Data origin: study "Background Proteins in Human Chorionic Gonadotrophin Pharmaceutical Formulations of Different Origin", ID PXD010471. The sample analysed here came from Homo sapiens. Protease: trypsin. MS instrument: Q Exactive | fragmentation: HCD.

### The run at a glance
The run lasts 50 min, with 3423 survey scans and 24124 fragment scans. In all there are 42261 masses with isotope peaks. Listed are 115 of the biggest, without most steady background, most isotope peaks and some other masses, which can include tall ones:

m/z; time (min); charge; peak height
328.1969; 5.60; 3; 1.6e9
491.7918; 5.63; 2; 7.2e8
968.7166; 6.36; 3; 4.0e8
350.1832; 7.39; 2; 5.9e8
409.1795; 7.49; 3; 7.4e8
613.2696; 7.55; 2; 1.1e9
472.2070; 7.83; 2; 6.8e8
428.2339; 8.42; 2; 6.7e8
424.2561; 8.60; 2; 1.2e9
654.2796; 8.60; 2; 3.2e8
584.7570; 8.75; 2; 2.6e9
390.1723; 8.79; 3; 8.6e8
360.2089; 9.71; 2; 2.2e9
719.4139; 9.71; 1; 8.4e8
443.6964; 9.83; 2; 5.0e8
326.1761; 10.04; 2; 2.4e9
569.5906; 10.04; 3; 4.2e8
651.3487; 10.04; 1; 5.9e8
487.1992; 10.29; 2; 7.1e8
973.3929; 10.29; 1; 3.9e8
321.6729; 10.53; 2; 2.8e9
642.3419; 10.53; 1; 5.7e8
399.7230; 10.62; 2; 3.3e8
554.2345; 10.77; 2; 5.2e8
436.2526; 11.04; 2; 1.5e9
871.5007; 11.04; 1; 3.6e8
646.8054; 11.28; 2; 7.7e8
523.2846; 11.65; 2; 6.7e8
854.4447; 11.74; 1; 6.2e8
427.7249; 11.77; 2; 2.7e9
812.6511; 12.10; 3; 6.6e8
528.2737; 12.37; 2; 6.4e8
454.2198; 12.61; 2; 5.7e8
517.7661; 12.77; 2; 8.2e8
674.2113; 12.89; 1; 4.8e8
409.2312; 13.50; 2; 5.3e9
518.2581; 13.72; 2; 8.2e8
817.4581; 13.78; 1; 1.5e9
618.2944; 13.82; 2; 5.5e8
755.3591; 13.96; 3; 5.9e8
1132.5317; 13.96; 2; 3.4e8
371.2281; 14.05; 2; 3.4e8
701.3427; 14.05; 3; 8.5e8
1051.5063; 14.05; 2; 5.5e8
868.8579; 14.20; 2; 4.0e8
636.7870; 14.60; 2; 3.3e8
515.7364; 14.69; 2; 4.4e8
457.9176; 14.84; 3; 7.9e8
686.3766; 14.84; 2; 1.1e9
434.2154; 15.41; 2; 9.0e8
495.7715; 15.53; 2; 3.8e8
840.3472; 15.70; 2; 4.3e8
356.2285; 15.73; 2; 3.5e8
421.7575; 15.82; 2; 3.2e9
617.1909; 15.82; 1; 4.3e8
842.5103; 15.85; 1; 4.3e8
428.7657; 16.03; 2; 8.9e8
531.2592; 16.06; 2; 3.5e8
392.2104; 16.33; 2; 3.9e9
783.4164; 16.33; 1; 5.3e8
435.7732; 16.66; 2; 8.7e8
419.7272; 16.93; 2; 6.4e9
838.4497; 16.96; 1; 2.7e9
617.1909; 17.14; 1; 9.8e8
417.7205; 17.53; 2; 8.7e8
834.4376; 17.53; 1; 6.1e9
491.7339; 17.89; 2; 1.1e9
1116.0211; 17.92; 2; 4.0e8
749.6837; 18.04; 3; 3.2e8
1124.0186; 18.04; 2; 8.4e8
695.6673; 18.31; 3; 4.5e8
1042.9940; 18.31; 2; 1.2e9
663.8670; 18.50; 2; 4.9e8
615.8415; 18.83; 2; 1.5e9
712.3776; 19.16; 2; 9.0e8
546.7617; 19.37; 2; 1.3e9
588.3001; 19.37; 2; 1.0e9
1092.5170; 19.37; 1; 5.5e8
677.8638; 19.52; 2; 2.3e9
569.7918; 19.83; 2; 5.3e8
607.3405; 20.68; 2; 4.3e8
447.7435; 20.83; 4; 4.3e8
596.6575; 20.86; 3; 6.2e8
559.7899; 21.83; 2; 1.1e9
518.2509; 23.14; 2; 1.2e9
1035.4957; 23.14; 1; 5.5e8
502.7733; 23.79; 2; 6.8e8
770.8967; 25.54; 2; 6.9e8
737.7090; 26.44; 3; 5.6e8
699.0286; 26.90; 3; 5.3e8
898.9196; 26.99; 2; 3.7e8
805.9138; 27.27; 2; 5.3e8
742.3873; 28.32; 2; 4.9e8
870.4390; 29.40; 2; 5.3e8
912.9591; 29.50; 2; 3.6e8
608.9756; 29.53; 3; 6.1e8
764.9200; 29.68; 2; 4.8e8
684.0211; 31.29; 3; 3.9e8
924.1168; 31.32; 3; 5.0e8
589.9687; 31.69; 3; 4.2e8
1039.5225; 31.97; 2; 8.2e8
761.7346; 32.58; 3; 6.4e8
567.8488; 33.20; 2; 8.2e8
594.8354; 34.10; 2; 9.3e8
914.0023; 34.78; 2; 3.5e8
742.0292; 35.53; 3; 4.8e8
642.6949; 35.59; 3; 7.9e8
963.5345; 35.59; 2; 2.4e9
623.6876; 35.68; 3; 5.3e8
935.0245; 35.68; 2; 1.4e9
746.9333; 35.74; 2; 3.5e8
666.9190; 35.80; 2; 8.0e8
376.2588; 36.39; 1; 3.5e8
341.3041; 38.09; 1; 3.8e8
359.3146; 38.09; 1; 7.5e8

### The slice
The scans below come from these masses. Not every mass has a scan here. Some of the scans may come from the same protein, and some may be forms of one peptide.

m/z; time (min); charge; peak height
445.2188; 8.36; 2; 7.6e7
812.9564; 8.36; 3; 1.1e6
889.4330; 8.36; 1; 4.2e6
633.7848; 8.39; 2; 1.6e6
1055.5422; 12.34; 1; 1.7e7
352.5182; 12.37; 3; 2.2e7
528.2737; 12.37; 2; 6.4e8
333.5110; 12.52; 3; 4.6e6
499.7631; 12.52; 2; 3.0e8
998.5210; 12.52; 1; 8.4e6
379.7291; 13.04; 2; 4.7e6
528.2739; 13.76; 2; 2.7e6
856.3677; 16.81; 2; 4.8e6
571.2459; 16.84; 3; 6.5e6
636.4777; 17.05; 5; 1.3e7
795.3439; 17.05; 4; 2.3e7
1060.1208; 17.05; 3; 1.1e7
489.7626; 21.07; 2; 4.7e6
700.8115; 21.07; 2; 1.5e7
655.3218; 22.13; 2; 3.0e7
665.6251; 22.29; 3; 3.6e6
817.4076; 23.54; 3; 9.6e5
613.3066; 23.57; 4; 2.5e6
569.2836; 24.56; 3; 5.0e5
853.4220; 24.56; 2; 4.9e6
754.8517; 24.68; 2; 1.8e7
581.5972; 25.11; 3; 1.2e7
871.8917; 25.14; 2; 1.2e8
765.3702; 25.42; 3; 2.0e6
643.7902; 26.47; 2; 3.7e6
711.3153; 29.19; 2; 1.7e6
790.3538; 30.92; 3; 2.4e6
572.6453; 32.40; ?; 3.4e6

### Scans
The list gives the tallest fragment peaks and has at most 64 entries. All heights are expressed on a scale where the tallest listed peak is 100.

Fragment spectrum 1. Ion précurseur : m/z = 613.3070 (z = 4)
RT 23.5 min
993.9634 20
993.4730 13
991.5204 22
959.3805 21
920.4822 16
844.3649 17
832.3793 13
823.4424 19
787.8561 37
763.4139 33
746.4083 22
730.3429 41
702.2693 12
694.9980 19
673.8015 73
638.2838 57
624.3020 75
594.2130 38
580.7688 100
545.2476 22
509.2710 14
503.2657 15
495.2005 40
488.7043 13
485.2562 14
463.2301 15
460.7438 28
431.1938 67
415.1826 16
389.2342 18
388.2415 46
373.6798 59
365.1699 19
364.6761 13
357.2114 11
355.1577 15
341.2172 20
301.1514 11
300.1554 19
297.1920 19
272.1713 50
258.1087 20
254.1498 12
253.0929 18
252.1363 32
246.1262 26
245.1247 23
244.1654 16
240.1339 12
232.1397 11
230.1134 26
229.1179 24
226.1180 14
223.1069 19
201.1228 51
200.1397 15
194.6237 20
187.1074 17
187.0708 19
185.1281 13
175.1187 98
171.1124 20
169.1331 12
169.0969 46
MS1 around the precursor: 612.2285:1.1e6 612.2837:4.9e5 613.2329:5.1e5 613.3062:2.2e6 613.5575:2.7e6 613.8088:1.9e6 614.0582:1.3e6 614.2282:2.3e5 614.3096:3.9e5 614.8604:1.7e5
Fragment ions: y1 +R = 175.1187, y3 +GR = 388.2415, y3++ = 194.6237, y4 +D = 503.2657, y4++ = 252.1363, y6++ +QD = 373.6798, y7++ +D = 431.1938, y8++ +D = 488.7043, y9++ +L = 545.2476, y10++ +A = 580.7688, y11++ +D = 638.2838, y12++ +A = 673.8015, y13++ +L = 730.3429, y14++ +D = 787.8561, y19++ = 993.4730, y20+++ +P = 694.9980, b2 +AP = 169.0969, b3 +A = 240.1339, b9 = 763.4139, b11 +LD = 991.5204, y4-H2O = 485.2562, y6-H2O++ = 364.6761, y6-NH3++ = 365.1699, y7-NH3 = 844.3649, y8-NH3 = 959.3805, internal-GL = 171.1124, internal-LA = 185.1281, internal-AD = 187.0708, internal-AK = 200.1397, internal-LD-CO = 201.1228, internal-LD = 229.1179, internal-ADA = 258.1087, internal-PAK = 297.1920, internal-DLA = 300.1554, internal-DLAD = 415.1826, internal-PPGSGL = 509.2710
Best candidate: APAKPPGSGLDLADALDDQDDGRR (0.99)

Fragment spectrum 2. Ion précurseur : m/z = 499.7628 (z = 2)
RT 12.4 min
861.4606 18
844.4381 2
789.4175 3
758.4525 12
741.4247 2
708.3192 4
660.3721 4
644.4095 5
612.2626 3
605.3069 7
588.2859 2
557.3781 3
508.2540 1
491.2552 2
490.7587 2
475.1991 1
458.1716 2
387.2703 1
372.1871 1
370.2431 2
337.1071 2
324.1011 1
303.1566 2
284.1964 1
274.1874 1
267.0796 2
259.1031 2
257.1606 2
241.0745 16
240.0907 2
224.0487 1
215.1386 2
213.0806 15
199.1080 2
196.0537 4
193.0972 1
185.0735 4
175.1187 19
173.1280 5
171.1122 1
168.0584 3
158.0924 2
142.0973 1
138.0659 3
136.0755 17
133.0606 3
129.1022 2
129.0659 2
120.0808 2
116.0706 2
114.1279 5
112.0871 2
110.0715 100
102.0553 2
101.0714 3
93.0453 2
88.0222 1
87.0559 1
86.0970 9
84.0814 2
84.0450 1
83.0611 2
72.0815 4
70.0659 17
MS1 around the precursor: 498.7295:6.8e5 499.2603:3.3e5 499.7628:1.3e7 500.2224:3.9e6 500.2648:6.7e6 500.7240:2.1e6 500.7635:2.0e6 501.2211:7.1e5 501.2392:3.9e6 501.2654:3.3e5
Fragment ions: y1 +R = 175.1187, y2 +V = 274.1874, y3 +L = 387.2703, y5 +GL = 557.3781, y6 +S = 644.4095, y7 +N = 758.4525, y8 +C = 861.4606, b2 +HC = 241.0745, y1-NH3 = 158.0924, y2-NH3 = 257.1606, y3-NH3 = 370.2431, y7-NH3 = 741.4247, y8-NH3 = 844.4381, b3-H2O = 337.1071, b7-NH3 = 708.3192, a2 = 213.0806, p-H2O++ = 490.7587, p-NH3++ = 491.2552, internal-GL = 171.1122, internal-NSG = 259.1031, internal-GLL = 284.1964, internal-NSGL = 372.1871, imm. V = 72.0815, imm. L/I = 86.0970, imm. N = 87.0559, imm. H = 110.0715, imm. R-NH3 = 112.0871
Best candidate: HCNSGLLVR (0.99)

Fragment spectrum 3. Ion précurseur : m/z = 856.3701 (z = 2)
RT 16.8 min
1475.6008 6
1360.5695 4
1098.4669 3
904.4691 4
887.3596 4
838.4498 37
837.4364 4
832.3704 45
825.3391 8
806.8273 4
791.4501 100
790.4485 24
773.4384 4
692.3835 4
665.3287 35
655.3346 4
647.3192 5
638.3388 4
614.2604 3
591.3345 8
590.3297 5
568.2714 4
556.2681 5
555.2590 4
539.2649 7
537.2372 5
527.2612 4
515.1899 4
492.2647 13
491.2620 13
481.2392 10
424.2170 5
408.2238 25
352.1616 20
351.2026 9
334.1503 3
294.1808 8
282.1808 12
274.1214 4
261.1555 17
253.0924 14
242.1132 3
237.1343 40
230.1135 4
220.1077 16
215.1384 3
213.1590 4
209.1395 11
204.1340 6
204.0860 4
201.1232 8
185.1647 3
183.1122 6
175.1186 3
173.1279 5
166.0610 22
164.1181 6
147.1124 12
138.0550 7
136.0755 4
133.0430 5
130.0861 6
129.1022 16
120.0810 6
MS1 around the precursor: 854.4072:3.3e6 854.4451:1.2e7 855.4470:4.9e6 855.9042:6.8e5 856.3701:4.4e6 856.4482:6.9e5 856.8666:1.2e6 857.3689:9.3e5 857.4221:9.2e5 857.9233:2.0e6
Fragment ions: y1 +K = 147.1124, y2 +G = 204.1340, y3 +G = 261.1555, y4 +Y = 424.2170, y5 +G = 481.2392, y6 +S = 568.2714, y7 +P = 665.3287, y10 +C[Carbamidomethyl]LC[Carbamidomethyl] = 1098.4669, y12 +FD = 1360.5695, y13 +D = 1475.6008, y14++ +H = 806.8273, b2 +VH = 237.1343, b3 +D = 352.1616, b5 +FD = 614.2604, y1-H2O = 129.1022, y1-NH3 = 130.0861, y7-H2O = 647.3192, b3-H2O = 334.1503, a2 = 209.1395, internal-PSG = 242.1132, internal-HDFD = 515.1899, imm. F = 120.0810, imm. C(cam) = 133.0430, imm. Y = 136.0755
Best candidate: VHDFDC[Carbamidomethyl]LC[Carbamidomethyl]PSGYGGK (0.99)

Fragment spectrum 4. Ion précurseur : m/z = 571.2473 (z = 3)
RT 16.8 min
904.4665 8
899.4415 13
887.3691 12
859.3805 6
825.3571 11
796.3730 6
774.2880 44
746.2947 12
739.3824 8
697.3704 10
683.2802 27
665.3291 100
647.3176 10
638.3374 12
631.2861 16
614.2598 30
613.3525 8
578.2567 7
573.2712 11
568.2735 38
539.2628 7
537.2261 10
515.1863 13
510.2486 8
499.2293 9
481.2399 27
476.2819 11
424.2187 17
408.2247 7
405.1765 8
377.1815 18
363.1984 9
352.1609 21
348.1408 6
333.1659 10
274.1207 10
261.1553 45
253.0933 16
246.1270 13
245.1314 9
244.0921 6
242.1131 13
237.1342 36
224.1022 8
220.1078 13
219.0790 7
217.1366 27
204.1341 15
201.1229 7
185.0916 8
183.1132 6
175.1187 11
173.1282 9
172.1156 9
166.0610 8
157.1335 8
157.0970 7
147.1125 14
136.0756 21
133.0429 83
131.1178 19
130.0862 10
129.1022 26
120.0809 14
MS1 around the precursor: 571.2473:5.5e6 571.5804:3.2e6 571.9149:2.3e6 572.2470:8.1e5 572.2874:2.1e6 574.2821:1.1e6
Same neutral mass as scan 3, in a different charge state and at about the same time. The peaks in common include that scan's b5, y1, y2, y3, y4, y5, y6 and y7.
Fragment ions: y1 +K = 147.1125, y2 +G = 204.1341, y3 +G = 261.1553, y4 +Y = 424.2187, y5 +G = 481.2399, y6 +S = 568.2735, y7 +P = 665.3291, y7++ = 333.1659, y8 +C[Carbamidomethyl] = 825.3571, b2 +VH = 237.1342, b3 +D = 352.1609, b4 +F = 499.2293, b5 +D = 614.2598, b6 +C[Carbamidomethyl] = 774.2880, b7 +L = 887.3691, y1-H2O = 129.1022, y1-NH3 = 130.0862, y7-H2O = 647.3176, a6 = 746.2947, a7 = 859.3805, internal-PS-CO = 157.0970, internal-PS = 185.0916, internal-PSG-H2O = 224.1022, internal-PSG = 242.1131, internal-C[Carbamidomethyl]L-CO = 246.1270, internal-HD = 253.0933, internal-C[Carbamidomethyl]L = 274.1207, internal-PSGY = 405.1765, internal-HDFD = 515.1863, imm. F = 120.0809, imm. C(cam) = 133.0429, imm. Y = 136.0756
Best candidate: VHDFDC[Carbamidomethyl]LC[Carbamidomethyl]PSGYGGK (0.99)

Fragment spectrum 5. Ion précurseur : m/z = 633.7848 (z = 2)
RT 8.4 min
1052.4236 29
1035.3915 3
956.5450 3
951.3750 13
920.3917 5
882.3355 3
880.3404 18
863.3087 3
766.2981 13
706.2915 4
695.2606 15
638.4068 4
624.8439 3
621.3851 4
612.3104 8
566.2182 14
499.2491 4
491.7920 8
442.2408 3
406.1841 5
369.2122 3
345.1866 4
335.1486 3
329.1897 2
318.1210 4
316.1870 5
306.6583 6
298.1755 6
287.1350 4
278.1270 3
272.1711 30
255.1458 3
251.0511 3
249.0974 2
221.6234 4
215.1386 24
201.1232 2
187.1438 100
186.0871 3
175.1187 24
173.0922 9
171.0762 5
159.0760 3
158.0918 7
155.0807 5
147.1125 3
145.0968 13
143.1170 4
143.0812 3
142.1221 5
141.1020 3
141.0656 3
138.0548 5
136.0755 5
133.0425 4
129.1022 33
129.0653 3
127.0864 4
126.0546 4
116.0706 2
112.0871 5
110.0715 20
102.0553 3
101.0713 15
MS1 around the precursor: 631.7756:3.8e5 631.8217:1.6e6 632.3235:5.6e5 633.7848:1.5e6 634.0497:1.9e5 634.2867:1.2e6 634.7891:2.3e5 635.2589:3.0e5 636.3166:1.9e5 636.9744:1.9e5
Fragment ions: y1 +R = 175.1187, y2 +C[Carbamidomethyl] = 335.1486, y3 +A = 406.1841, y4 +C[Carbamidomethyl] = 566.2182, y5 +E = 695.2606, y6 +A = 766.2981, y7 +N = 880.3404, y8 +A = 951.3750, y9 +T = 1052.4236, b2 +TI = 215.1386, b3 +T = 316.1870, y1-NH3 = 158.0918, y2-NH3 = 318.1210, y7-NH3 = 863.3087, y9-NH3 = 1035.3915, b3-H2O = 298.1755, b4-H2O = 369.2122, a2 = 187.1438, internal-TA-CO = 145.0968, internal-TA-H2O = 155.0807, internal-TA = 173.0922, internal-AN = 186.0871, internal-TAN = 287.1350, imm. E = 102.0553, imm. R-NH3 = 112.0871, imm. C(cam) = 133.0425
Best candidate: TITANAEC[Carbamidomethyl]AC[Carbamidomethyl]R (0.99)

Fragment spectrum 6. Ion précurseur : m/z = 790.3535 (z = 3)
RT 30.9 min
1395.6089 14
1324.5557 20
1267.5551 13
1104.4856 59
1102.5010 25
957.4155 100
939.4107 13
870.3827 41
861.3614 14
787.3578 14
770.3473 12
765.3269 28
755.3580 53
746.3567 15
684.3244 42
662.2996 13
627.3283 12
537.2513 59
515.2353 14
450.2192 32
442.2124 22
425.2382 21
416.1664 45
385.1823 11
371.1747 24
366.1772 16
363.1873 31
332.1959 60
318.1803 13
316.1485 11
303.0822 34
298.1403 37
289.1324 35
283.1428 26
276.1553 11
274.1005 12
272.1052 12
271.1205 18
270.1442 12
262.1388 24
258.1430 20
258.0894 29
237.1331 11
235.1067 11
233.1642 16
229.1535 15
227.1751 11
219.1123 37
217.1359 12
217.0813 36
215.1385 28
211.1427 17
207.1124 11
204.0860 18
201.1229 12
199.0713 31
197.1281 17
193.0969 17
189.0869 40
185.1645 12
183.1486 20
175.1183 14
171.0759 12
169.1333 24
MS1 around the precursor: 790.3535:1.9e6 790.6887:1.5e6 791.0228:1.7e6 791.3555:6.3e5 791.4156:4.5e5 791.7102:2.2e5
Fragment ions: y2 +DK = 262.1388, y3 +T = 363.1873, y4 +S = 450.2192, y5 +S = 537.2513, y6 +F = 684.3244, y7 +A = 755.3580, y8 +D = 870.3827, y9 +S = 957.4155, y10 +F = 1104.4856, y11 +Y = 1267.5551, y12 +G = 1324.5557, y13 +A = 1395.6089, b2 +DT = 217.0813, b3 +V = 316.1485, b7 = 861.3614, b10 +LAG = 1102.5010, y9-H2O = 939.4107, b2-H2O = 199.0713, b3-H2O = 298.1403, a2 = 189.0869, internal-TV = 201.1229, internal-FS-CO = 207.1124, internal-AF = 219.1123, internal-FS = 235.1067, internal-PC[Carbamidomethyl] = 258.0894, internal-C[Carbamidomethyl]K = 289.1324, internal-PC[Carbamidomethyl]L = 371.1747, internal-PC[Carbamidomethyl]LA = 442.2124, internal-PC[Carbamidomethyl]LAGY = 662.2996
Best candidate: DTVC[Carbamidomethyl]KPC[Carbamidomethyl]LAGYFSDAFSSTDK (0.99)

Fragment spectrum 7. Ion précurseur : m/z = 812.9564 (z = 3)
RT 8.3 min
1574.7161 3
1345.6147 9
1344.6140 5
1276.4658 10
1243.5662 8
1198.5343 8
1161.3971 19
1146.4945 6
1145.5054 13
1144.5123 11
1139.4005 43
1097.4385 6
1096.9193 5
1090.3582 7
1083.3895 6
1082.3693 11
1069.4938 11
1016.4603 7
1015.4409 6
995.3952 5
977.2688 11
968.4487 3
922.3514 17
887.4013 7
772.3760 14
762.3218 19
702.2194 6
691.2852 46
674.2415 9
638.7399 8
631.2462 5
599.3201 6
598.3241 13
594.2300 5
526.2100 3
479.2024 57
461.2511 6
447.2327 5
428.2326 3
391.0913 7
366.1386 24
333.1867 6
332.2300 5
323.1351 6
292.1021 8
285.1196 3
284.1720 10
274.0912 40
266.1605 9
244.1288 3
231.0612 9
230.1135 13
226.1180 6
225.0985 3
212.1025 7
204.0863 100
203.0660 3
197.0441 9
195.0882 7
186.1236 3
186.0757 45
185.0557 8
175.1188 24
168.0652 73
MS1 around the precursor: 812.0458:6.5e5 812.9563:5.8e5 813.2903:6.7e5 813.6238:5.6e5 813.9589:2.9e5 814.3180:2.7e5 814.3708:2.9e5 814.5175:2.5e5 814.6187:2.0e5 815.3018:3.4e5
Fragment ions: y1 +R = 175.1188, y4 +GSC[Carbamidomethyl] = 479.2024, y5 +D = 594.2300, y6 +P = 691.2852, y7 +A = 762.3218, y8 +C[Carbamidomethyl] = 922.3514, y9 +C[Carbamidomethyl] = 1082.3693, y10 +G = 1139.4005, y11 +H = 1276.4658, y11++ = 638.7399, b2 +DD = 231.0612, b3 +C[Carbamidomethyl] = 391.0913, b6 +SSH = 702.2194, b8 +C[Carbamidomethyl]D = 977.2688, b9 +L = 1090.3582, b10 +A = 1161.3971, a2 = 203.0660, internal-HC[Carbamidomethyl]DL = 526.2100
Best candidate: DDC[Carbamidomethyl]SSHC[Carbamidomethyl]DLAHGC[Carbamidomethyl]C[Carbamidomethyl]APDGSC[Carbamidomethyl]R (0.99)

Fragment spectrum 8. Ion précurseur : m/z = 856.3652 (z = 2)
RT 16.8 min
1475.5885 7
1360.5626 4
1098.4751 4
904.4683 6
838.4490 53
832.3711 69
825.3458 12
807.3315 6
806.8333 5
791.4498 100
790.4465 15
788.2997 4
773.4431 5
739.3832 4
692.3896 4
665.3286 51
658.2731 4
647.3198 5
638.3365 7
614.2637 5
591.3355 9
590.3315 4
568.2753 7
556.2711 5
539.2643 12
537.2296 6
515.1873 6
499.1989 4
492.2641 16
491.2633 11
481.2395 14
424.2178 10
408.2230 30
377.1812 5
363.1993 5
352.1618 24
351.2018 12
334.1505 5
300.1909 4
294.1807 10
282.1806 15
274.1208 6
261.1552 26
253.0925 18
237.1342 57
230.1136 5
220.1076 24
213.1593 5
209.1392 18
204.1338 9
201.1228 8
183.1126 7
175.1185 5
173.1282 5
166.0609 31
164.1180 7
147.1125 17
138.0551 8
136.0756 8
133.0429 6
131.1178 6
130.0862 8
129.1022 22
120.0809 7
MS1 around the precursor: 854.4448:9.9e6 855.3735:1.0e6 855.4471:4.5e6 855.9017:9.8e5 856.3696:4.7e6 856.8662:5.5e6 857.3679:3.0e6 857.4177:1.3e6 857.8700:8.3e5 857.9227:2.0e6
Same neutral mass as scan 4, at another charge and at about the same time. Shared peaks include scan 4's b3, y1, y2, y3, y4, y5, y6 and y7.
Fragment ions: y1 +K = 147.1125, y2 +G = 204.1338, y3 +G = 261.1552, y4 +Y = 424.2178, y5 +G = 481.2395, y6 +S = 568.2753, y7 +P = 665.3286, y10 +C[Carbamidomethyl]LC[Carbamidomethyl] = 1098.4751, y12 +FD = 1360.5626, y13 +D = 1475.5885, y14++ +H = 806.8333, b2 +VH = 237.1342, b3 +D = 352.1618, y1-H2O = 129.1022, y1-NH3 = 130.0862, y7-H2O = 647.3198, b3-H2O = 334.1505, a2 = 209.1392, internal-HDFD = 515.1873, imm. F = 120.0809, imm. C(cam) = 133.0429, imm. Y = 136.0756, y14++ isotope = 807.3315
Best candidate: VHDFDC[Carbamidomethyl]LC[Carbamidomethyl]PSGYGGK (0.99)

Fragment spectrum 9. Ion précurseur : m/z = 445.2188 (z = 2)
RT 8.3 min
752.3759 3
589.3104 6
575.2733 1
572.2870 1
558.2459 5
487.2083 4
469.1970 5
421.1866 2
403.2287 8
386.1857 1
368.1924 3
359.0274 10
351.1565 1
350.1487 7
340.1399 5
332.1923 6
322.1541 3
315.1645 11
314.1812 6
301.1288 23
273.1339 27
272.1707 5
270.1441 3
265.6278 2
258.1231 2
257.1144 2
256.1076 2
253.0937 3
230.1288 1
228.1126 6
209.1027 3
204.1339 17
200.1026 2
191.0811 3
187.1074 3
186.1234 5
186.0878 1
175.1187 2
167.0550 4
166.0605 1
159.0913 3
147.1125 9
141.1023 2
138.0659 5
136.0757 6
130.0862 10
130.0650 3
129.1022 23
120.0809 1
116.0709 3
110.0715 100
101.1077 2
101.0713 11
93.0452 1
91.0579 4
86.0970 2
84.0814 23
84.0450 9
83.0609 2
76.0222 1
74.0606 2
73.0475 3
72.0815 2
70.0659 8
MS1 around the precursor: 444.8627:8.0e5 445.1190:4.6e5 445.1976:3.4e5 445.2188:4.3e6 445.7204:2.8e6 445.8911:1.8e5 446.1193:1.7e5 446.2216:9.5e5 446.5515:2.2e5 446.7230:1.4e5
Fragment ions: y1 +K = 147.1125, y2 +G = 204.1339, y3 +Q = 332.1923, y4 +A = 403.2287, y5 +W = 589.3104, y6 +Y = 752.3759, b2 +HY = 301.1288, b3 +W = 487.2083, b4 +A = 558.2459, y1-H2O = 129.1022, y1-NH3 = 130.0862, y2-H2O = 186.1234, y2-NH3 = 187.1074, y3-H2O = 314.1812, y3-NH3 = 315.1645, y5-NH3 = 572.2870, b3-H2O = 469.1970, a2 = 273.1339, internal-QG = 186.0878, internal-AQ = 200.1026, internal-WA-CO = 230.1288, internal-WA = 258.1231, internal-YW-CO = 322.1541, internal-YW = 350.1487, internal-YWA = 421.1866, imm. Q-NH3 = 84.0450, imm. K-NH3 = 84.0814, imm. Q = 101.0713, imm. K = 101.1077, imm. H = 110.0715, imm. Y = 136.0757, imm. W = 159.0913
Best candidate: HYWAQGK (0.99)

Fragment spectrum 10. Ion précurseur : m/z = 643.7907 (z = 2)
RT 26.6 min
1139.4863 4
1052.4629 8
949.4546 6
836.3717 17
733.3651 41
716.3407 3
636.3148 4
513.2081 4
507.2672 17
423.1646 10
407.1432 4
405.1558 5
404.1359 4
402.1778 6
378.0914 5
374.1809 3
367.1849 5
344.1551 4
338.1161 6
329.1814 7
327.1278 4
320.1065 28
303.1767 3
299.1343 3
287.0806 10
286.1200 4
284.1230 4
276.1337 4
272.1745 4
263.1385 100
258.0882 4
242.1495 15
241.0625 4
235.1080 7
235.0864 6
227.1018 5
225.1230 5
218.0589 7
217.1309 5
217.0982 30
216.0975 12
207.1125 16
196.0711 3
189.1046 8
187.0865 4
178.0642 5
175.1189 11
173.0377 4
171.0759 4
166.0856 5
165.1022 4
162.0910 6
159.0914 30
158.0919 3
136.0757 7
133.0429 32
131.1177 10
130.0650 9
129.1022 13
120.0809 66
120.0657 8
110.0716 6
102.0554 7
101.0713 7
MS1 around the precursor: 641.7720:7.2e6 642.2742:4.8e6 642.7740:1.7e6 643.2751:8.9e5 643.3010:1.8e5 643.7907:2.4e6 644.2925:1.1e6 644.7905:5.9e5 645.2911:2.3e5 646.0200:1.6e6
Fragment ions: y1 +R = 175.1189, y3 +AG = 303.1767, y5 +GF = 507.2672, y6 +E = 636.3148, y7 +P = 733.3651, y7++ = 367.1849, y8 +C = 836.3717, y9 +L = 949.4546, y10 +C = 1052.4629, y11 +S = 1139.4863, b2 +FS = 235.1080, b3 +C = 338.1161, y1-NH3 = 158.0919, y7-NH3 = 716.3407, b2-H2O = 217.0982, b3-H2O = 320.1065, a2 = 207.1125, internal-GFA = 276.1337, internal-PEG = 284.1230, internal-SCLC = 407.1432, imm. E = 102.0554, imm. F = 120.0809
Best candidate: FSCLCPEGFAGR (0.99)

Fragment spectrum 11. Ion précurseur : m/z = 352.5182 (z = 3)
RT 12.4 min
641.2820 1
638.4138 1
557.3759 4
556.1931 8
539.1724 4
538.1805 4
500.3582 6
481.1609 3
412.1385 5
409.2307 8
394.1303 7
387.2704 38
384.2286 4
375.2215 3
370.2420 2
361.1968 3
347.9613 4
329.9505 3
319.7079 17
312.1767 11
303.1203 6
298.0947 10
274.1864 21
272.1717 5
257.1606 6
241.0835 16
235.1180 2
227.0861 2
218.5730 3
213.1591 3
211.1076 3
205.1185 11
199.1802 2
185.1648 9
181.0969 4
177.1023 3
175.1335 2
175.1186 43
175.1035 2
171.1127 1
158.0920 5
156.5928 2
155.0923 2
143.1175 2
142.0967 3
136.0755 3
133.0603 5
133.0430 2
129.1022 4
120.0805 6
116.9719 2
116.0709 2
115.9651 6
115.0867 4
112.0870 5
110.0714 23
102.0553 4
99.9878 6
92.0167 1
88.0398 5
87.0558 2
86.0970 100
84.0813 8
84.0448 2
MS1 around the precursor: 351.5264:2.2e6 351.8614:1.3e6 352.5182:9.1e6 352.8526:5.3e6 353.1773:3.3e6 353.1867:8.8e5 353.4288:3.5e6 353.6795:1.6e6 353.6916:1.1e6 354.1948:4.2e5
Relative to scan 2, the neutral mass is about 57.02 Da heavier. Recurring here: that scan's y1, y2, y3 and y5. Moved by the same mass: scan 2's b2 to 298.0947.
Fragment ions: y1 +R = 175.1186, y2 +V = 274.1864, y3 +L = 387.2704, y4 +L = 500.3582, y5 +G = 557.3759, b2 +HC[Carbamidomethyl] = 298.0947, b3 +N = 412.1385, b5 +SG = 556.1931, y1-NH3 = 158.0920, y2-NH3 = 257.1606, y3-NH3 = 370.2420, b3-H2O = 394.1303, b4-H2O = 481.1609, b4-H2O++ = 241.0835, b5-H2O = 538.1805, internal-GL-CO = 143.1175, internal-GL = 171.1127, internal-LV-CO = 185.1648, internal-LV = 213.1591, imm. L/I = 86.0970, imm. N = 87.0558, imm. H = 110.0714, imm. R-NH3 = 112.0870, imm. C(cam) = 133.0430
Best candidate: HC[Carbamidomethyl]NSGLLVR (0.99)

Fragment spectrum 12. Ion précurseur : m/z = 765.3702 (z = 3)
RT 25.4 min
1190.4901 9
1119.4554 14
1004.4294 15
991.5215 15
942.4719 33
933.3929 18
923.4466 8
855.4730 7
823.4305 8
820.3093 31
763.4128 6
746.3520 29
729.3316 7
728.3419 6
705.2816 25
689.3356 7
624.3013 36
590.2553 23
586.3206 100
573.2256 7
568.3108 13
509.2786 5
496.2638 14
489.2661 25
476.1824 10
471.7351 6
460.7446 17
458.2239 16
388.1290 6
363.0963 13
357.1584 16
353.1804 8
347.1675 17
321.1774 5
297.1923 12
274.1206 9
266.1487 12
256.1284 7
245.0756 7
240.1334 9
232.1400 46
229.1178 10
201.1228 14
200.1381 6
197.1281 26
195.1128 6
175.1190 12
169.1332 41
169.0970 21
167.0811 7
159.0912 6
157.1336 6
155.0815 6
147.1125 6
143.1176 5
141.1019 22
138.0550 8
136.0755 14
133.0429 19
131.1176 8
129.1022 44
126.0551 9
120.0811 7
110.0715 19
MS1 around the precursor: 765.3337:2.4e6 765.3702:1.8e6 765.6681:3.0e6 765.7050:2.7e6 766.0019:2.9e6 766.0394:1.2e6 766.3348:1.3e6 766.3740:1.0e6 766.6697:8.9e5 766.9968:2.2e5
Relative to scan 1, the neutral mass is about 156.11 Da lighter. Shared peaks include that scan's b2, b3, b9, b11 and y1.
Fragment ions: y1 +R = 175.1190, y2 +G = 232.1400, y3 +D = 347.1675, y5 +QD = 590.2553, y6 +D = 705.2816, y7 +D = 820.3093, y8 +L = 933.3929, y9 +A = 1004.4294, y10 +D = 1119.4554, y11 +A = 1190.4901, b2 +AP = 169.0970, b3 +A = 240.1334, b9 = 763.4128, b11 +LD = 991.5215, b11++ = 496.2638, y5-NH3 = 573.2256, a2 = 141.1019, internal-PAK = 297.1923
Best candidate: APAKPPGSGLDLADALDDQDDGR (0.99)

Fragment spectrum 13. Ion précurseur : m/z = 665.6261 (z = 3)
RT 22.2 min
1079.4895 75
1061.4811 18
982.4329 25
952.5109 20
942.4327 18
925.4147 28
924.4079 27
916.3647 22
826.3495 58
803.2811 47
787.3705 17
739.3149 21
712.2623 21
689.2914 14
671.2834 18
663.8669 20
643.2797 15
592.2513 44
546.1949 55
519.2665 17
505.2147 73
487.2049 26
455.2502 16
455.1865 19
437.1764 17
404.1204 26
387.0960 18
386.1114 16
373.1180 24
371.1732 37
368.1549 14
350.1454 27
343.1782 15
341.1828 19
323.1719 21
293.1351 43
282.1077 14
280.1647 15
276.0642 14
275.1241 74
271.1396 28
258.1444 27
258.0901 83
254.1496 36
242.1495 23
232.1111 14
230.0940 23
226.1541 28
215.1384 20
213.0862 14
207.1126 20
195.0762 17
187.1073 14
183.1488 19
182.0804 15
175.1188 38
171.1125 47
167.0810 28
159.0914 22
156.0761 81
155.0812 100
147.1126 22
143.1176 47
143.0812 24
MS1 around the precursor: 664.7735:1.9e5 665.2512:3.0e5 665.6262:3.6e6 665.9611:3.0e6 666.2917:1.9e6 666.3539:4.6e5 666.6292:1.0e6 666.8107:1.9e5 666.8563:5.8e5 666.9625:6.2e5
Fragment ions: y1 +H = 156.0761, y2 +H = 293.1351, y4 +PD = 505.2147, y5 +S = 592.2513, y6 +F = 739.3149, y7 +S = 826.3495, y8 +V = 925.4147, y9 +G = 982.4329, y10 +P = 1079.4895, b2 +AA = 143.0812, b3 +Q = 271.1396, b5 +C[Carbamidomethyl]D = 546.1949, b7 +PC[Carbamidomethyl] = 803.2811, b8 +I = 916.3647, y2-H2O = 275.1241, y4-H2O = 487.2049, y10-H2O = 1061.4811, internal-PGV = 254.1496, internal-PGVS = 341.1828, internal-PDH = 350.1454, internal-PC[Carbamidomethyl]I = 371.1732, internal-C[Carbamidomethyl]DP = 373.1180, internal-QC[Carbamidomethyl]D = 404.1204, internal-SPDH = 437.1764
Best candidate: AAQC[Carbamidomethyl]DPC[Carbamidomethyl]IPGVSFSPDHH (0.99)

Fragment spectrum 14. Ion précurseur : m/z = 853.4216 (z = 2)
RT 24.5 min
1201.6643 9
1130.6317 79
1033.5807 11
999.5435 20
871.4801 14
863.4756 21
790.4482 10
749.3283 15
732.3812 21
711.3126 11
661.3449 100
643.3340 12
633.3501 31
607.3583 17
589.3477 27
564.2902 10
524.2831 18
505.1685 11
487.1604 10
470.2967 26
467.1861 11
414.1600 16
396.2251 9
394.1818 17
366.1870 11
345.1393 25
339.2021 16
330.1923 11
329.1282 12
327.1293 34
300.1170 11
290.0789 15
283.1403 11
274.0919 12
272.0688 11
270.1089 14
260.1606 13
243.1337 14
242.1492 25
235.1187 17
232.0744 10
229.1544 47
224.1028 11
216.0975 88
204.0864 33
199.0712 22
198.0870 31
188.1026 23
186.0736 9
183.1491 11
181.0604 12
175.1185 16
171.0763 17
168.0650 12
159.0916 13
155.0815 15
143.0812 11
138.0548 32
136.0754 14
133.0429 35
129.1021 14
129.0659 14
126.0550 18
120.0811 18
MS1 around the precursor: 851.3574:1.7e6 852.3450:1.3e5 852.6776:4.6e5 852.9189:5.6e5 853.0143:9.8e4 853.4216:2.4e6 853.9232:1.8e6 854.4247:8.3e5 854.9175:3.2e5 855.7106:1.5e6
Fragment ions: y2 +QL = 260.1606, y4 +PL = 470.2967, y5 +H = 607.3583, y8 +GAQ = 863.4756, y10 +GL = 1033.5807, y11 +P = 1130.6317, y12 +A = 1201.6643, b2 +NT = 216.0975, b3 +E = 345.1393, b4 +C[Carbamidomethyl] = 505.1685, y2-H2O = 242.1492, y2-NH3 = 243.1337, b2-H2O = 198.0870, b2-NH3 = 199.0712, b3-H2O = 327.1293, b4-H2O = 487.1604, a2 = 188.1026, internal-C[Carbamidomethyl]AP = 329.1282, internal-PLQ = 339.2021, internal-GAQH = 394.1818, internal-PGLGA = 396.2251, internal-PGLGAQ = 524.2831, imm. C(cam) = 133.0429
Best candidate: NTEC[Carbamidomethyl]APGLGAQHPLQL (0.99)

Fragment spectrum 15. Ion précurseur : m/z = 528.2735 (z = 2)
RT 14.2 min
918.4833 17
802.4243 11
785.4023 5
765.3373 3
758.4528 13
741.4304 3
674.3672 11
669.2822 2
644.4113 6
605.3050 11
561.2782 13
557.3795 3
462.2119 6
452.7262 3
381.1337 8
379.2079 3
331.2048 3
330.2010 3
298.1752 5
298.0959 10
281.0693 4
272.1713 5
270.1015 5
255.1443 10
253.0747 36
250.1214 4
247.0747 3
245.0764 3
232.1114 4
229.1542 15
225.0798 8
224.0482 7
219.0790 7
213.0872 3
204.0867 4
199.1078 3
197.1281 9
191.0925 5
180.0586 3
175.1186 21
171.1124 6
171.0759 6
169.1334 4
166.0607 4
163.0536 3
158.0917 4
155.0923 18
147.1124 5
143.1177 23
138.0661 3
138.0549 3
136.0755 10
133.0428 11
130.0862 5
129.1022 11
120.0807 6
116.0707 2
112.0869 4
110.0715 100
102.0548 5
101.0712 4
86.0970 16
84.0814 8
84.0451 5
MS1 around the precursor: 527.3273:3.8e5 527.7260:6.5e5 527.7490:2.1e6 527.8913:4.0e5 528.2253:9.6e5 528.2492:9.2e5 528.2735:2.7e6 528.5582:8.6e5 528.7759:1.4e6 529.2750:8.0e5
Same neutral mass as scan 11, at another charge, but 2 min later. The peaks in common include that scan's b2, y1 and y5.
Fragment ions: y1 +R = 175.1186, y5 = 557.3795, y6 +S = 644.4113, y7 +N = 758.4528, y8 +C[Carbamidomethyl] = 918.4833, b2 +HC[Carbamidomethyl] = 298.0959, b6 = 669.2822, y1-NH3 = 158.0917, y7-NH3 = 741.4304, b7-NH3 = 765.3373, a2 = 270.1015, imm. L/I = 86.0970, imm. H = 110.0715, imm. R-NH3 = 112.0869, imm. C(cam) = 133.0428
Best candidate: HC[Carbamidomethyl]NSGLLVR (0.99)

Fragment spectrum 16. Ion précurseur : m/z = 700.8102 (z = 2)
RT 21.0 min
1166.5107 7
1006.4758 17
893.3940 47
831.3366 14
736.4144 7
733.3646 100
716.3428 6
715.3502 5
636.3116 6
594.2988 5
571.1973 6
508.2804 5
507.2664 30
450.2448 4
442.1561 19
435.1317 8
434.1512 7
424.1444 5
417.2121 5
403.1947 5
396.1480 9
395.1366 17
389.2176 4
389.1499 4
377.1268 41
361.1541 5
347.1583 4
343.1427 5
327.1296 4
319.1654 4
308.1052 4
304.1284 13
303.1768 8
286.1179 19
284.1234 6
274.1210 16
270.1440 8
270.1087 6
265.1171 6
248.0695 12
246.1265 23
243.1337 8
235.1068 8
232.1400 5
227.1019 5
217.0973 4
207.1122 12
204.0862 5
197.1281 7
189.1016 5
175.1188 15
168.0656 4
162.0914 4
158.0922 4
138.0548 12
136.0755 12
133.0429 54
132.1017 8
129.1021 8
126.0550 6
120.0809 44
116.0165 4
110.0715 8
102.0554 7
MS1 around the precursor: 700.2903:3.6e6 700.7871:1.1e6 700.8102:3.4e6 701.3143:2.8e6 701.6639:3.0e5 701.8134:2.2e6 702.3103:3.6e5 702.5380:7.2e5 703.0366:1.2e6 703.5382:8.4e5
Against scan 10, the neutral mass is about 114.04 Da heavier. The peaks in common include that scan's b2, y1, y3, y5, y6 and y7. Shifted by that mass: scan 10's y10 to 1166.5107.
Fragment ions: y1 +R = 175.1188, y2 +G = 232.1400, y3 +A = 303.1768, y4 +F = 450.2448, y5 +G = 507.2664, y6 +E = 636.3116, y7 +P = 733.3646, y8 +C[Carbamidomethyl] = 893.3940, y9 +L = 1006.4758, y10 +C[Carbamidomethyl] = 1166.5107, b2 +FS = 235.1068, b3 +C[Carbamidomethyl] = 395.1366, y1-NH3 = 158.0922, y7-H2O = 715.3502, y7-NH3 = 716.3428, b2-H2O = 217.0973, b3-H2O = 377.1268, a2 = 207.1122, internal-PE = 227.1019, internal-C[Carbamidomethyl]L-CO = 246.1265, internal-SC[Carbamidomethyl] = 248.0695, internal-C[Carbamidomethyl]L = 274.1210, internal-PEG = 284.1234, internal-SC[Carbamidomethyl]L-H2O = 343.1427, internal-SC[Carbamidomethyl]L = 361.1541, internal-C[Carbamidomethyl]LC[Carbamidomethyl] = 434.1512, imm. E = 102.0554, imm. F = 120.0809, imm. C(cam) = 133.0429
Best candidate: FSC[Carbamidomethyl]LC[Carbamidomethyl]PEGFAGR (0.99)

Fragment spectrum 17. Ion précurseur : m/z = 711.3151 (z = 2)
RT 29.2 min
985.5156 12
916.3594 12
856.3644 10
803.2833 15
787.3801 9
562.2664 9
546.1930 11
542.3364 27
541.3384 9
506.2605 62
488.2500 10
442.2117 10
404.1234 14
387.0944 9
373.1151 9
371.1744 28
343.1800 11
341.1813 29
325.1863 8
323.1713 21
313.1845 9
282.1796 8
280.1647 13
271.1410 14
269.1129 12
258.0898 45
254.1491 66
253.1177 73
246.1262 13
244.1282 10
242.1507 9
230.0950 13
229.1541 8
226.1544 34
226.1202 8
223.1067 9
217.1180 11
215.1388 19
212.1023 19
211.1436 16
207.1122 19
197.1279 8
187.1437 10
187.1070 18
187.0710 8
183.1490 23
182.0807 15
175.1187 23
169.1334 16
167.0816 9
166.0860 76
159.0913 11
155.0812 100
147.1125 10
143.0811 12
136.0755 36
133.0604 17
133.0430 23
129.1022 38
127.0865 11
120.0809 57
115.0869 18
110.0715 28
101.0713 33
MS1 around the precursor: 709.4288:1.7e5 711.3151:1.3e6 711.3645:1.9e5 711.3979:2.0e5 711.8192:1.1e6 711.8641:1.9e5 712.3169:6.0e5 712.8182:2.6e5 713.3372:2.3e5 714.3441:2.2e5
Against scan 13, the neutral mass is about 573.24 Da lighter. Recurring here: that scan's b2, b3, b5, b7 and b8. Shifted by that mass: that scan's y10 to 506.2605 (y5 here).
Fragment ions: y1 +F = 166.0860, y2 +S = 253.1177, y5 +PGV = 506.2605, b2 +AA = 143.0811, b3 +Q = 271.1410, b5 +C[Carbamidomethyl]D = 546.1930, b7 +PC[Carbamidomethyl] = 803.2833, b8 +I = 916.3594, y5-H2O = 488.2500, a2 = 115.0869, internal-GVS-H2O = 226.1202, internal-GVS = 244.1282, internal-PGV = 254.1491, internal-PGVS = 341.1813, internal-PC[Carbamidomethyl]I = 371.1744, internal-C[Carbamidomethyl]DP = 373.1151, internal-QC[Carbamidomethyl]D = 404.1234, imm. Q = 101.0713, imm. F = 120.0809, imm. C(cam) = 133.0430
Best candidate: AAQC[Carbamidomethyl]DPC[Carbamidomethyl]IPGVSF (0.99)

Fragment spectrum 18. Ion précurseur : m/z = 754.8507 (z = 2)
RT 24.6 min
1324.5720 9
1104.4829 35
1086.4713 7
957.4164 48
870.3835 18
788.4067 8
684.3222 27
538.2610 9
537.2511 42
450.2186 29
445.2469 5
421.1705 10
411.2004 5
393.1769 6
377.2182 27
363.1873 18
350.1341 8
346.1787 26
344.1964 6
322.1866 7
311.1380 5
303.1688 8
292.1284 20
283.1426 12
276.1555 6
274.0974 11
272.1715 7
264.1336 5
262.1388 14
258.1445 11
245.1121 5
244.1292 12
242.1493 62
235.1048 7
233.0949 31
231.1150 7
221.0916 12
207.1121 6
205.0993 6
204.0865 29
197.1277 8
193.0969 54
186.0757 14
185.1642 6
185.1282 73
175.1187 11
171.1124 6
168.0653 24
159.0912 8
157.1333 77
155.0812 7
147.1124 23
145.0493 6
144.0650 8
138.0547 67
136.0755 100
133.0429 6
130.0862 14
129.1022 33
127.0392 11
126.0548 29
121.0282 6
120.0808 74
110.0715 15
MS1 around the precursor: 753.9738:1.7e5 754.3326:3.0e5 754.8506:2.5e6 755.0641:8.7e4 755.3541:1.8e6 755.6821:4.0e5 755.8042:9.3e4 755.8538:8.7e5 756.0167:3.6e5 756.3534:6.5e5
Compared with scan 6, the neutral mass is about 860.35 Da lighter. Recurring here: that scan's y3, y4, y5, y6, y8, y9, y10 and y12. Moved by the same mass: scan 6's b10 to 242.1493 (b3 here).
Fragment ions: y1 +K = 147.1124, y2 +D = 262.1388, y3 +T = 363.1873, y4 +S = 450.2186, y5 +S = 537.2511, y6 +F = 684.3222, y8 +DA = 870.3835, y9 +S = 957.4164, y10 +F = 1104.4829, y12 +GY = 1324.5720, b2 +LA = 185.1282, b3 +G = 242.1493, y1-H2O = 129.1022, y1-NH3 = 130.0862, y2-H2O = 244.1292, y2-NH3 = 245.1121, y10-H2O = 1086.4713, a2 = 157.1333, internal-GY-CO = 193.0969, internal-GY = 221.0916, internal-YF-CO = 283.1426, internal-AGY = 292.1284, internal-YF = 311.1380, internal-FSD = 350.1341, internal-AFSS = 393.1769, internal-FSDA = 421.1705, imm. F = 120.0808, imm. Y = 136.0755
Best candidate: LAGYFSDAFSSTDK (0.99)

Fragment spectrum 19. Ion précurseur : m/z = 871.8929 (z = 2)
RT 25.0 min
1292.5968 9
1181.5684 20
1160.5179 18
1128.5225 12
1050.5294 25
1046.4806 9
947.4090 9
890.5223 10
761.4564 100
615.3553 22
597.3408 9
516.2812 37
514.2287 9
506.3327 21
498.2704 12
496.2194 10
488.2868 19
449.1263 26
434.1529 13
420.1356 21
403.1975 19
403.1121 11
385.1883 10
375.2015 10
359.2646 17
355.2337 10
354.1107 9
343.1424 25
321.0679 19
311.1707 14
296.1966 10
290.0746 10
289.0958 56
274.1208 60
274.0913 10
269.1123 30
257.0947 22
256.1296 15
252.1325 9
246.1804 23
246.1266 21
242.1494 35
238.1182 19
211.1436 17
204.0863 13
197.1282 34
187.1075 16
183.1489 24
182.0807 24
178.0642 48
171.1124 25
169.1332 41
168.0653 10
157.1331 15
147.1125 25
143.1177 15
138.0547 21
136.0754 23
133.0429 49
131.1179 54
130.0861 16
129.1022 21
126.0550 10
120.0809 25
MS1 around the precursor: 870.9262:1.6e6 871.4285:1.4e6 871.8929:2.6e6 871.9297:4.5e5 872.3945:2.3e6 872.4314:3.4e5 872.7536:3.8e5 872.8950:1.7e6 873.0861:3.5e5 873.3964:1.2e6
Fragment ions: y1 +K = 147.1125, y2 +V = 246.1804, y3 +L = 359.2646, y4 +F = 506.3327, y7 +PGT = 761.4564, y9 +C[Carbamidomethyl]E = 1050.5294, y10 +M = 1181.5684, b2 +LC[Carbamidomethyl] = 274.1208, b3 +C[Carbamidomethyl] = 434.1529, y1-H2O = 129.1022, y1-NH3 = 130.0861, y11-NH3 = 1292.5968, a2 = 246.1266, internal-PGT-H2O = 238.1182, internal-PGT = 256.1296, internal-PGTF = 403.1975, internal-C[Carbamidomethyl]QM = 420.1356, internal-C[Carbamidomethyl]C[Carbamidomethyl]Q = 449.1263, internal-PGTFL = 516.2812, imm. F = 120.0809, imm. C(cam) = 133.0429
Best candidate: LC[Carbamidomethyl]C[Carbamidomethyl]QMC[Carbamidomethyl]EPGTFLVK (0.99)

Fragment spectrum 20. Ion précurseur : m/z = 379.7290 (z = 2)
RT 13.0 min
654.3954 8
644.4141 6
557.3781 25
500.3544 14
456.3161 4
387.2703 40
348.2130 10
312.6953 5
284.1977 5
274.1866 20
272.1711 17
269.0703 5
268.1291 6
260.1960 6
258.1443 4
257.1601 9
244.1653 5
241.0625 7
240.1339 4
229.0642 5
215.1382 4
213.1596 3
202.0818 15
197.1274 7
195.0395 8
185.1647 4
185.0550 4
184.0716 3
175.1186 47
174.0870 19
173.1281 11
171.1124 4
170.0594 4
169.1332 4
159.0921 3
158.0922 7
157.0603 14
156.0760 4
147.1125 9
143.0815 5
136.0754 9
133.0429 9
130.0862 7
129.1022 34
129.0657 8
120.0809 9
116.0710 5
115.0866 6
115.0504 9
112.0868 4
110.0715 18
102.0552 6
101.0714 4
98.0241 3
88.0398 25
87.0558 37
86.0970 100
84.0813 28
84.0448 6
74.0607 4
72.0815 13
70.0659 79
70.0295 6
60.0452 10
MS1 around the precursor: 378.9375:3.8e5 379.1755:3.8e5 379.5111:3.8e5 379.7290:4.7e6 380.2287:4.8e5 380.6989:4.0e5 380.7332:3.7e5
Against scan 2, the neutral mass is about 240.07 Da lighter. Recurring here: that scan's y1, y2, y3, y5 and y6.
Fragment ions: y1 +R = 175.1186, y2 +V = 274.1866, y3 +L = 387.2703, y4 +L = 500.3544, y5 +G = 557.3781, y6 +S = 644.4141, b2 +NS = 202.0818, y1-NH3 = 158.0922, y2-NH3 = 257.1601, b2-H2O = 184.0716, b2-NH3 = 185.0550, a1 = 87.0558, a2 = 174.0870, internal-GL = 171.1124, internal-LV-CO = 185.1647, internal-LV = 213.1596, internal-SGL-H2O = 240.1339, internal-SGL = 258.1443, internal-GLL = 284.1977, imm. S = 60.0452, imm. V = 72.0815, imm. L/I = 86.0970, imm. R-NH3 = 112.0868
Best candidate: NSGLLVR (0.99)

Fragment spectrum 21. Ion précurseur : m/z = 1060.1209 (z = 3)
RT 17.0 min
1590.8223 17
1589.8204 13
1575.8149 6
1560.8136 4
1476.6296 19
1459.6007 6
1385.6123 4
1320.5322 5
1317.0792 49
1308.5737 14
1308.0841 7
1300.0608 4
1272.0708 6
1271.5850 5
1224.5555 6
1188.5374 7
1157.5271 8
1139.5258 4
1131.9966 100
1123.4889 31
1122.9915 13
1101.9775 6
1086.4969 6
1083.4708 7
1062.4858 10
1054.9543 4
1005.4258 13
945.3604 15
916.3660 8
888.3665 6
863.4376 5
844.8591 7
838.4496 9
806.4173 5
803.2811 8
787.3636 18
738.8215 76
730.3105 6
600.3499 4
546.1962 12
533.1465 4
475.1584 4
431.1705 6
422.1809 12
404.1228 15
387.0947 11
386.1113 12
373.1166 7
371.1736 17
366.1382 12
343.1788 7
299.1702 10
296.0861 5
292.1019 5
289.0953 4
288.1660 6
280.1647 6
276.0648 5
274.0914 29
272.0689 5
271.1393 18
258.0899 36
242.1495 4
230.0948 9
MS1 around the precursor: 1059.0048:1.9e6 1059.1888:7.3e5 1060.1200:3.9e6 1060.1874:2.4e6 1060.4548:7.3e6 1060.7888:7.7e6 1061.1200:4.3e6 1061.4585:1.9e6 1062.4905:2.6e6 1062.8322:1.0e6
Relative to scan 13, this peptide measures about 1183.48 Da heavier. The peaks in common include scan 13's b3, b5, b7 and b8. Shifted by that mass: that scan's y2 to 1476.6296 (y11 here).
Fragment ions: y3 +SC[Carbamidomethyl]R = 422.1809, y7 = 945.3604, y11 = 1476.6296, y11++ = 738.8215, y13++ +PD = 844.8591, y14++ +S = 888.3665, y16++ +SF = 1005.4258, y17++ +V = 1054.9543, y18++ +G = 1083.4708, y19++ +P = 1131.9966, y20++ +I = 1188.5374, y22++ +PC[Carbamidomethyl] = 1317.0792, b3 +AAQ = 271.1393, b4 +C[Carbamidomethyl] = 431.1705, b5 +D = 546.1962, b7 +PC[Carbamidomethyl] = 803.2811, b8 +I = 916.3660, y11-NH3 = 1459.6007, y11-NH3++ = 730.3105, y19-H2O++ = 1122.9915, y19-NH3++ = 1123.4889, y22-H2O++ = 1308.0841, y22-NH3++ = 1308.5737, internal-PC[Carbamidomethyl]-CO = 230.0948, internal-PC[Carbamidomethyl] = 258.0899, internal-C[Carbamidomethyl]D = 276.0648, internal-QC[Carbamidomethyl] = 289.0953, internal-PC[Carbamidomethyl]I = 371.1736, internal-C[Carbamidomethyl]DP = 373.1166, internal-QC[Carbamidomethyl]D = 404.1228, internal-AQC[Carbamidomethyl]D = 475.1584, internal-C[Carbamidomethyl]DPC[Carbamidomethyl] = 533.1465
Best candidate: AAQC[Carbamidomethyl]DPC[Carbamidomethyl]IPGVSFSPDHHTRPHC[Carbamidomethyl]ESC[Carbamidomethyl]R (0.99)

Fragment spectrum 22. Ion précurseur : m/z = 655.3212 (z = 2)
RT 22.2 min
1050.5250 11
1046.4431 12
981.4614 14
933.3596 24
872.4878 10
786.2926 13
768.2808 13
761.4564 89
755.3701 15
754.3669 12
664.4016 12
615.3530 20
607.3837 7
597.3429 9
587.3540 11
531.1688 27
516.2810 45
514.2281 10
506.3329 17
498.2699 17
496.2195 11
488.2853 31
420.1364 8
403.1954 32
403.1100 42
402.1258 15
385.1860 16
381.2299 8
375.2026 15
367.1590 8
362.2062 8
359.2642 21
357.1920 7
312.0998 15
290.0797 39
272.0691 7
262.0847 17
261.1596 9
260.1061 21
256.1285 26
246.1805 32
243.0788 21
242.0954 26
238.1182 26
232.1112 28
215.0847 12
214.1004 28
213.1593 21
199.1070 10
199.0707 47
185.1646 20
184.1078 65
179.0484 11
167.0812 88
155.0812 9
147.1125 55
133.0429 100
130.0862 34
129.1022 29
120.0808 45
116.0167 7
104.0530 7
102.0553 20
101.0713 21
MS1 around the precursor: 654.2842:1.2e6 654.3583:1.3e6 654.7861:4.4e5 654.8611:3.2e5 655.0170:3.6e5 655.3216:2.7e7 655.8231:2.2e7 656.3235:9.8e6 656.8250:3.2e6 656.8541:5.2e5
Compared with scan 19, this peptide measures about 433.14 Da lighter. Recurring here: that scan's y1, y2, y3, y4, y7 and y9.
Fragment ions: y1 +K = 147.1125, y2 +V = 246.1805, y3 +L = 359.2642, y4 +F = 506.3329, y5 +T = 607.3837, y6 +G = 664.4016, y7 +P = 761.4564, y7++ = 381.2299, y9 +C[Carbamidomethyl]E = 1050.5250, b2 +QM = 260.1061, b3 +C[Carbamidomethyl] = 420.1364, y1-H2O = 129.1022, y1-NH3 = 130.0862, y8-H2O = 872.4878, b2-H2O = 242.0954, b2-NH3 = 243.0788, b3-H2O = 402.1258, b3-NH3 = 403.1100, b4-H2O = 531.1688, b7-H2O = 786.2926, b8-H2O = 933.3596, b9-H2O = 1046.4431, a1 = 101.0713, a2 = 232.1112, internal-PG = 155.0812, internal-LV-CO = 185.1646, internal-LV = 213.1593, internal-PGT-H2O = 238.1182, internal-PGT = 256.1285, internal-FL = 261.1596, internal-C[Carbamidomethyl]E-CO = 262.0847, internal-C[Carbamidomethyl]E-H2O = 272.0691, internal-C[Carbamidomethyl]E = 290.0797, internal-TFL = 362.2062, internal-PGTF = 403.1954, internal-PGTFL = 516.2810, internal-PGTFLV = 615.3530, imm. E = 102.0553, imm. M = 104.0530, imm. F = 120.0808, imm. C(cam) = 133.0429
Best candidate: QMC[Carbamidomethyl]EPGTFLVK (0.99)

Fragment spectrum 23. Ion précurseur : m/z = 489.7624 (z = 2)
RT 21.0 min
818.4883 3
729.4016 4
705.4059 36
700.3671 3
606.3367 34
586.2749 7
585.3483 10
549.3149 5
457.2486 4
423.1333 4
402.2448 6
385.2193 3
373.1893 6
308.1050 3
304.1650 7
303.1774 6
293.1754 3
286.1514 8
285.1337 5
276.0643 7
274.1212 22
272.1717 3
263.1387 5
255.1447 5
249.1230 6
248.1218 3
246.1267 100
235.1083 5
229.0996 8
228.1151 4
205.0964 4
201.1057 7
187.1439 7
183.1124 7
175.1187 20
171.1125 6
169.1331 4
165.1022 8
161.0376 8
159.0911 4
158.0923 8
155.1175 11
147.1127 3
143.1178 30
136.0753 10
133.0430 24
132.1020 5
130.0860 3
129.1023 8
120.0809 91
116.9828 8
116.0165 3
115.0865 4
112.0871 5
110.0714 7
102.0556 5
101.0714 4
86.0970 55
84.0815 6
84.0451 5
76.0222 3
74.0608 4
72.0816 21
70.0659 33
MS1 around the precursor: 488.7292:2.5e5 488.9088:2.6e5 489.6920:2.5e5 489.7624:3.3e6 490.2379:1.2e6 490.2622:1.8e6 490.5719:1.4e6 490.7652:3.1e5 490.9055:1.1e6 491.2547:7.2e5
Fragment ions: y1 +R = 175.1187, y3 +GA = 303.1774, y4 +V = 402.2448, y5 +F = 549.3149, y6 +G = 606.3367, y7 +V = 705.4059, y8 +L = 818.4883, b2 +C[Carbamidomethyl]L = 274.1212, b3 +V = 373.1893, y1-NH3 = 158.0923, y3-NH3 = 286.1514, y4-NH3 = 385.2193, a1 = 133.0430, a2 = 246.1267, internal-GF = 205.0964, internal-VGF = 304.1650, imm. V = 72.0816, imm. L/I = 86.0970, imm. R-NH3 = 112.0871, imm. F = 120.0809
Best candidate: C[Carbamidomethyl]LVGFVGAR (0.99)

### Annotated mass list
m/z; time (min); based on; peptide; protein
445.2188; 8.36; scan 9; HYWAQGK; CD27
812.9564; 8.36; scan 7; DDC[Carbamidomethyl]SSHC[Carbamidomethyl]DLAHGC[Carbamidomethyl]C[Carbamidomethyl]APDGSC[Carbamidomethyl]R; DLK2
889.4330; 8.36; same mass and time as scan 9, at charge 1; HYWAQGK; CD27
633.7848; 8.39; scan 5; TITANAEC[Carbamidomethyl]AC[Carbamidomethyl]R; CD27
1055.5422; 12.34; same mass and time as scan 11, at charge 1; HC[Carbamidomethyl]NSGLLVR; CD27
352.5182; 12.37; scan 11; HC[Carbamidomethyl]NSGLLVR; CD27
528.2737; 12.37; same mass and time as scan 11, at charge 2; HC[Carbamidomethyl]NSGLLVR; CD27
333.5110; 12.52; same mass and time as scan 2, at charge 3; HCNSGLLVR; CD27
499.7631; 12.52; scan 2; HCNSGLLVR; CD27
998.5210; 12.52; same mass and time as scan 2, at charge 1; HCNSGLLVR; CD27
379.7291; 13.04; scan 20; NSGLLVR; CD27
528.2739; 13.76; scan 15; HC[Carbamidomethyl]NSGLLVR; CD27
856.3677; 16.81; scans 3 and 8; VHDFDC[Carbamidomethyl]LC[Carbamidomethyl]PSGYGGK; DLK2
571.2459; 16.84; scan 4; VHDFDC[Carbamidomethyl]LC[Carbamidomethyl]PSGYGGK; DLK2
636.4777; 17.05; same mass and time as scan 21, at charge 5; AAQC[Carbamidomethyl]DPC[Carbamidomethyl]IPGVSFSPDHHTRPHC[Carbamidomethyl]ESC[Carbamidomethyl]R; CD27
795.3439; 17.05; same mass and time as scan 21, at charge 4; AAQC[Carbamidomethyl]DPC[Carbamidomethyl]IPGVSFSPDHHTRPHC[Carbamidomethyl]ESC[Carbamidomethyl]R; CD27
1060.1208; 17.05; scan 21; AAQC[Carbamidomethyl]DPC[Carbamidomethyl]IPGVSFSPDHHTRPHC[Carbamidomethyl]ESC[Carbamidomethyl]R; CD27
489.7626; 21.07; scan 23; C[Carbamidomethyl]LVGFVGAR; DLK2
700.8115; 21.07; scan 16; FSC[Carbamidomethyl]LC[Carbamidomethyl]PEGFAGR; DLK2
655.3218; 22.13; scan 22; QMC[Carbamidomethyl]EPGTFLVK; CD27
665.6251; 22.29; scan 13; AAQC[Carbamidomethyl]DPC[Carbamidomethyl]IPGVSFSPDHH; CD27
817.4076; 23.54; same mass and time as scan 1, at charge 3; APAKPPGSGLDLADALDDQDDGRR; CD99L2
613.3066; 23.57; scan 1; APAKPPGSGLDLADALDDQDDGRR; CD99L2
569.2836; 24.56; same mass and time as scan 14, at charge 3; NTEC[Carbamidomethyl]APGLGAQHPLQL; TNFRSF11A
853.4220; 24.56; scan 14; NTEC[Carbamidomethyl]APGLGAQHPLQL; TNFRSF11A
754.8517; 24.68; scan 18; LAGYFSDAFSSTDK; TNFRSF11A
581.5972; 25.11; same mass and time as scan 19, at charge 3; LC[Carbamidomethyl]C[Carbamidomethyl]QMC[Carbamidomethyl]EPGTFLVK; CD27
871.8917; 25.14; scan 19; LC[Carbamidomethyl]C[Carbamidomethyl]QMC[Carbamidomethyl]EPGTFLVK; CD27
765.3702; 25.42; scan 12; APAKPPGSGLDLADALDDQDDGR; CD99L2
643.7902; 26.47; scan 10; FSCLCPEGFAGR; DLK2
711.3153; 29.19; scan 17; AAQC[Carbamidomethyl]DPC[Carbamidomethyl]IPGVSF; CD27
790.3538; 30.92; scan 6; DTVC[Carbamidomethyl]KPC[Carbamidomethyl]LAGYFSDAFSSTDK; TNFRSF11A
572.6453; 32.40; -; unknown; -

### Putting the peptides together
- Scans 1 and 12: 2 peptides of CD99 antigen-like protein 2 (CD99L2, Q8TCZ2). These scans cover residues 62-85 of its 262 residues.
- Scans 2, 5, 9, 11, 13, 15, 17, 19, 20, 21 and 22: 9 peptides of CD27 antigen (CD27, P26842). These scans cover residues 31-51, 59-94 and 97-107 of its 260 residues.
- Scans 3, 4, 7, 8, 10, 16 and 23: 4 peptides of Protein delta homolog 2 (DLK2, Q6UY11). These scans cover residues 27-47, 162-170, 196-207 and 231-245 of its 383 residues.
- Scans 6, 14 and 18: 3 peptides of Tumor necrosis factor receptor superfamily member 11A (TNFRSF11A, Q9Y6Q6). These scans cover residues 130-145 and 148-168 of its 616 residues.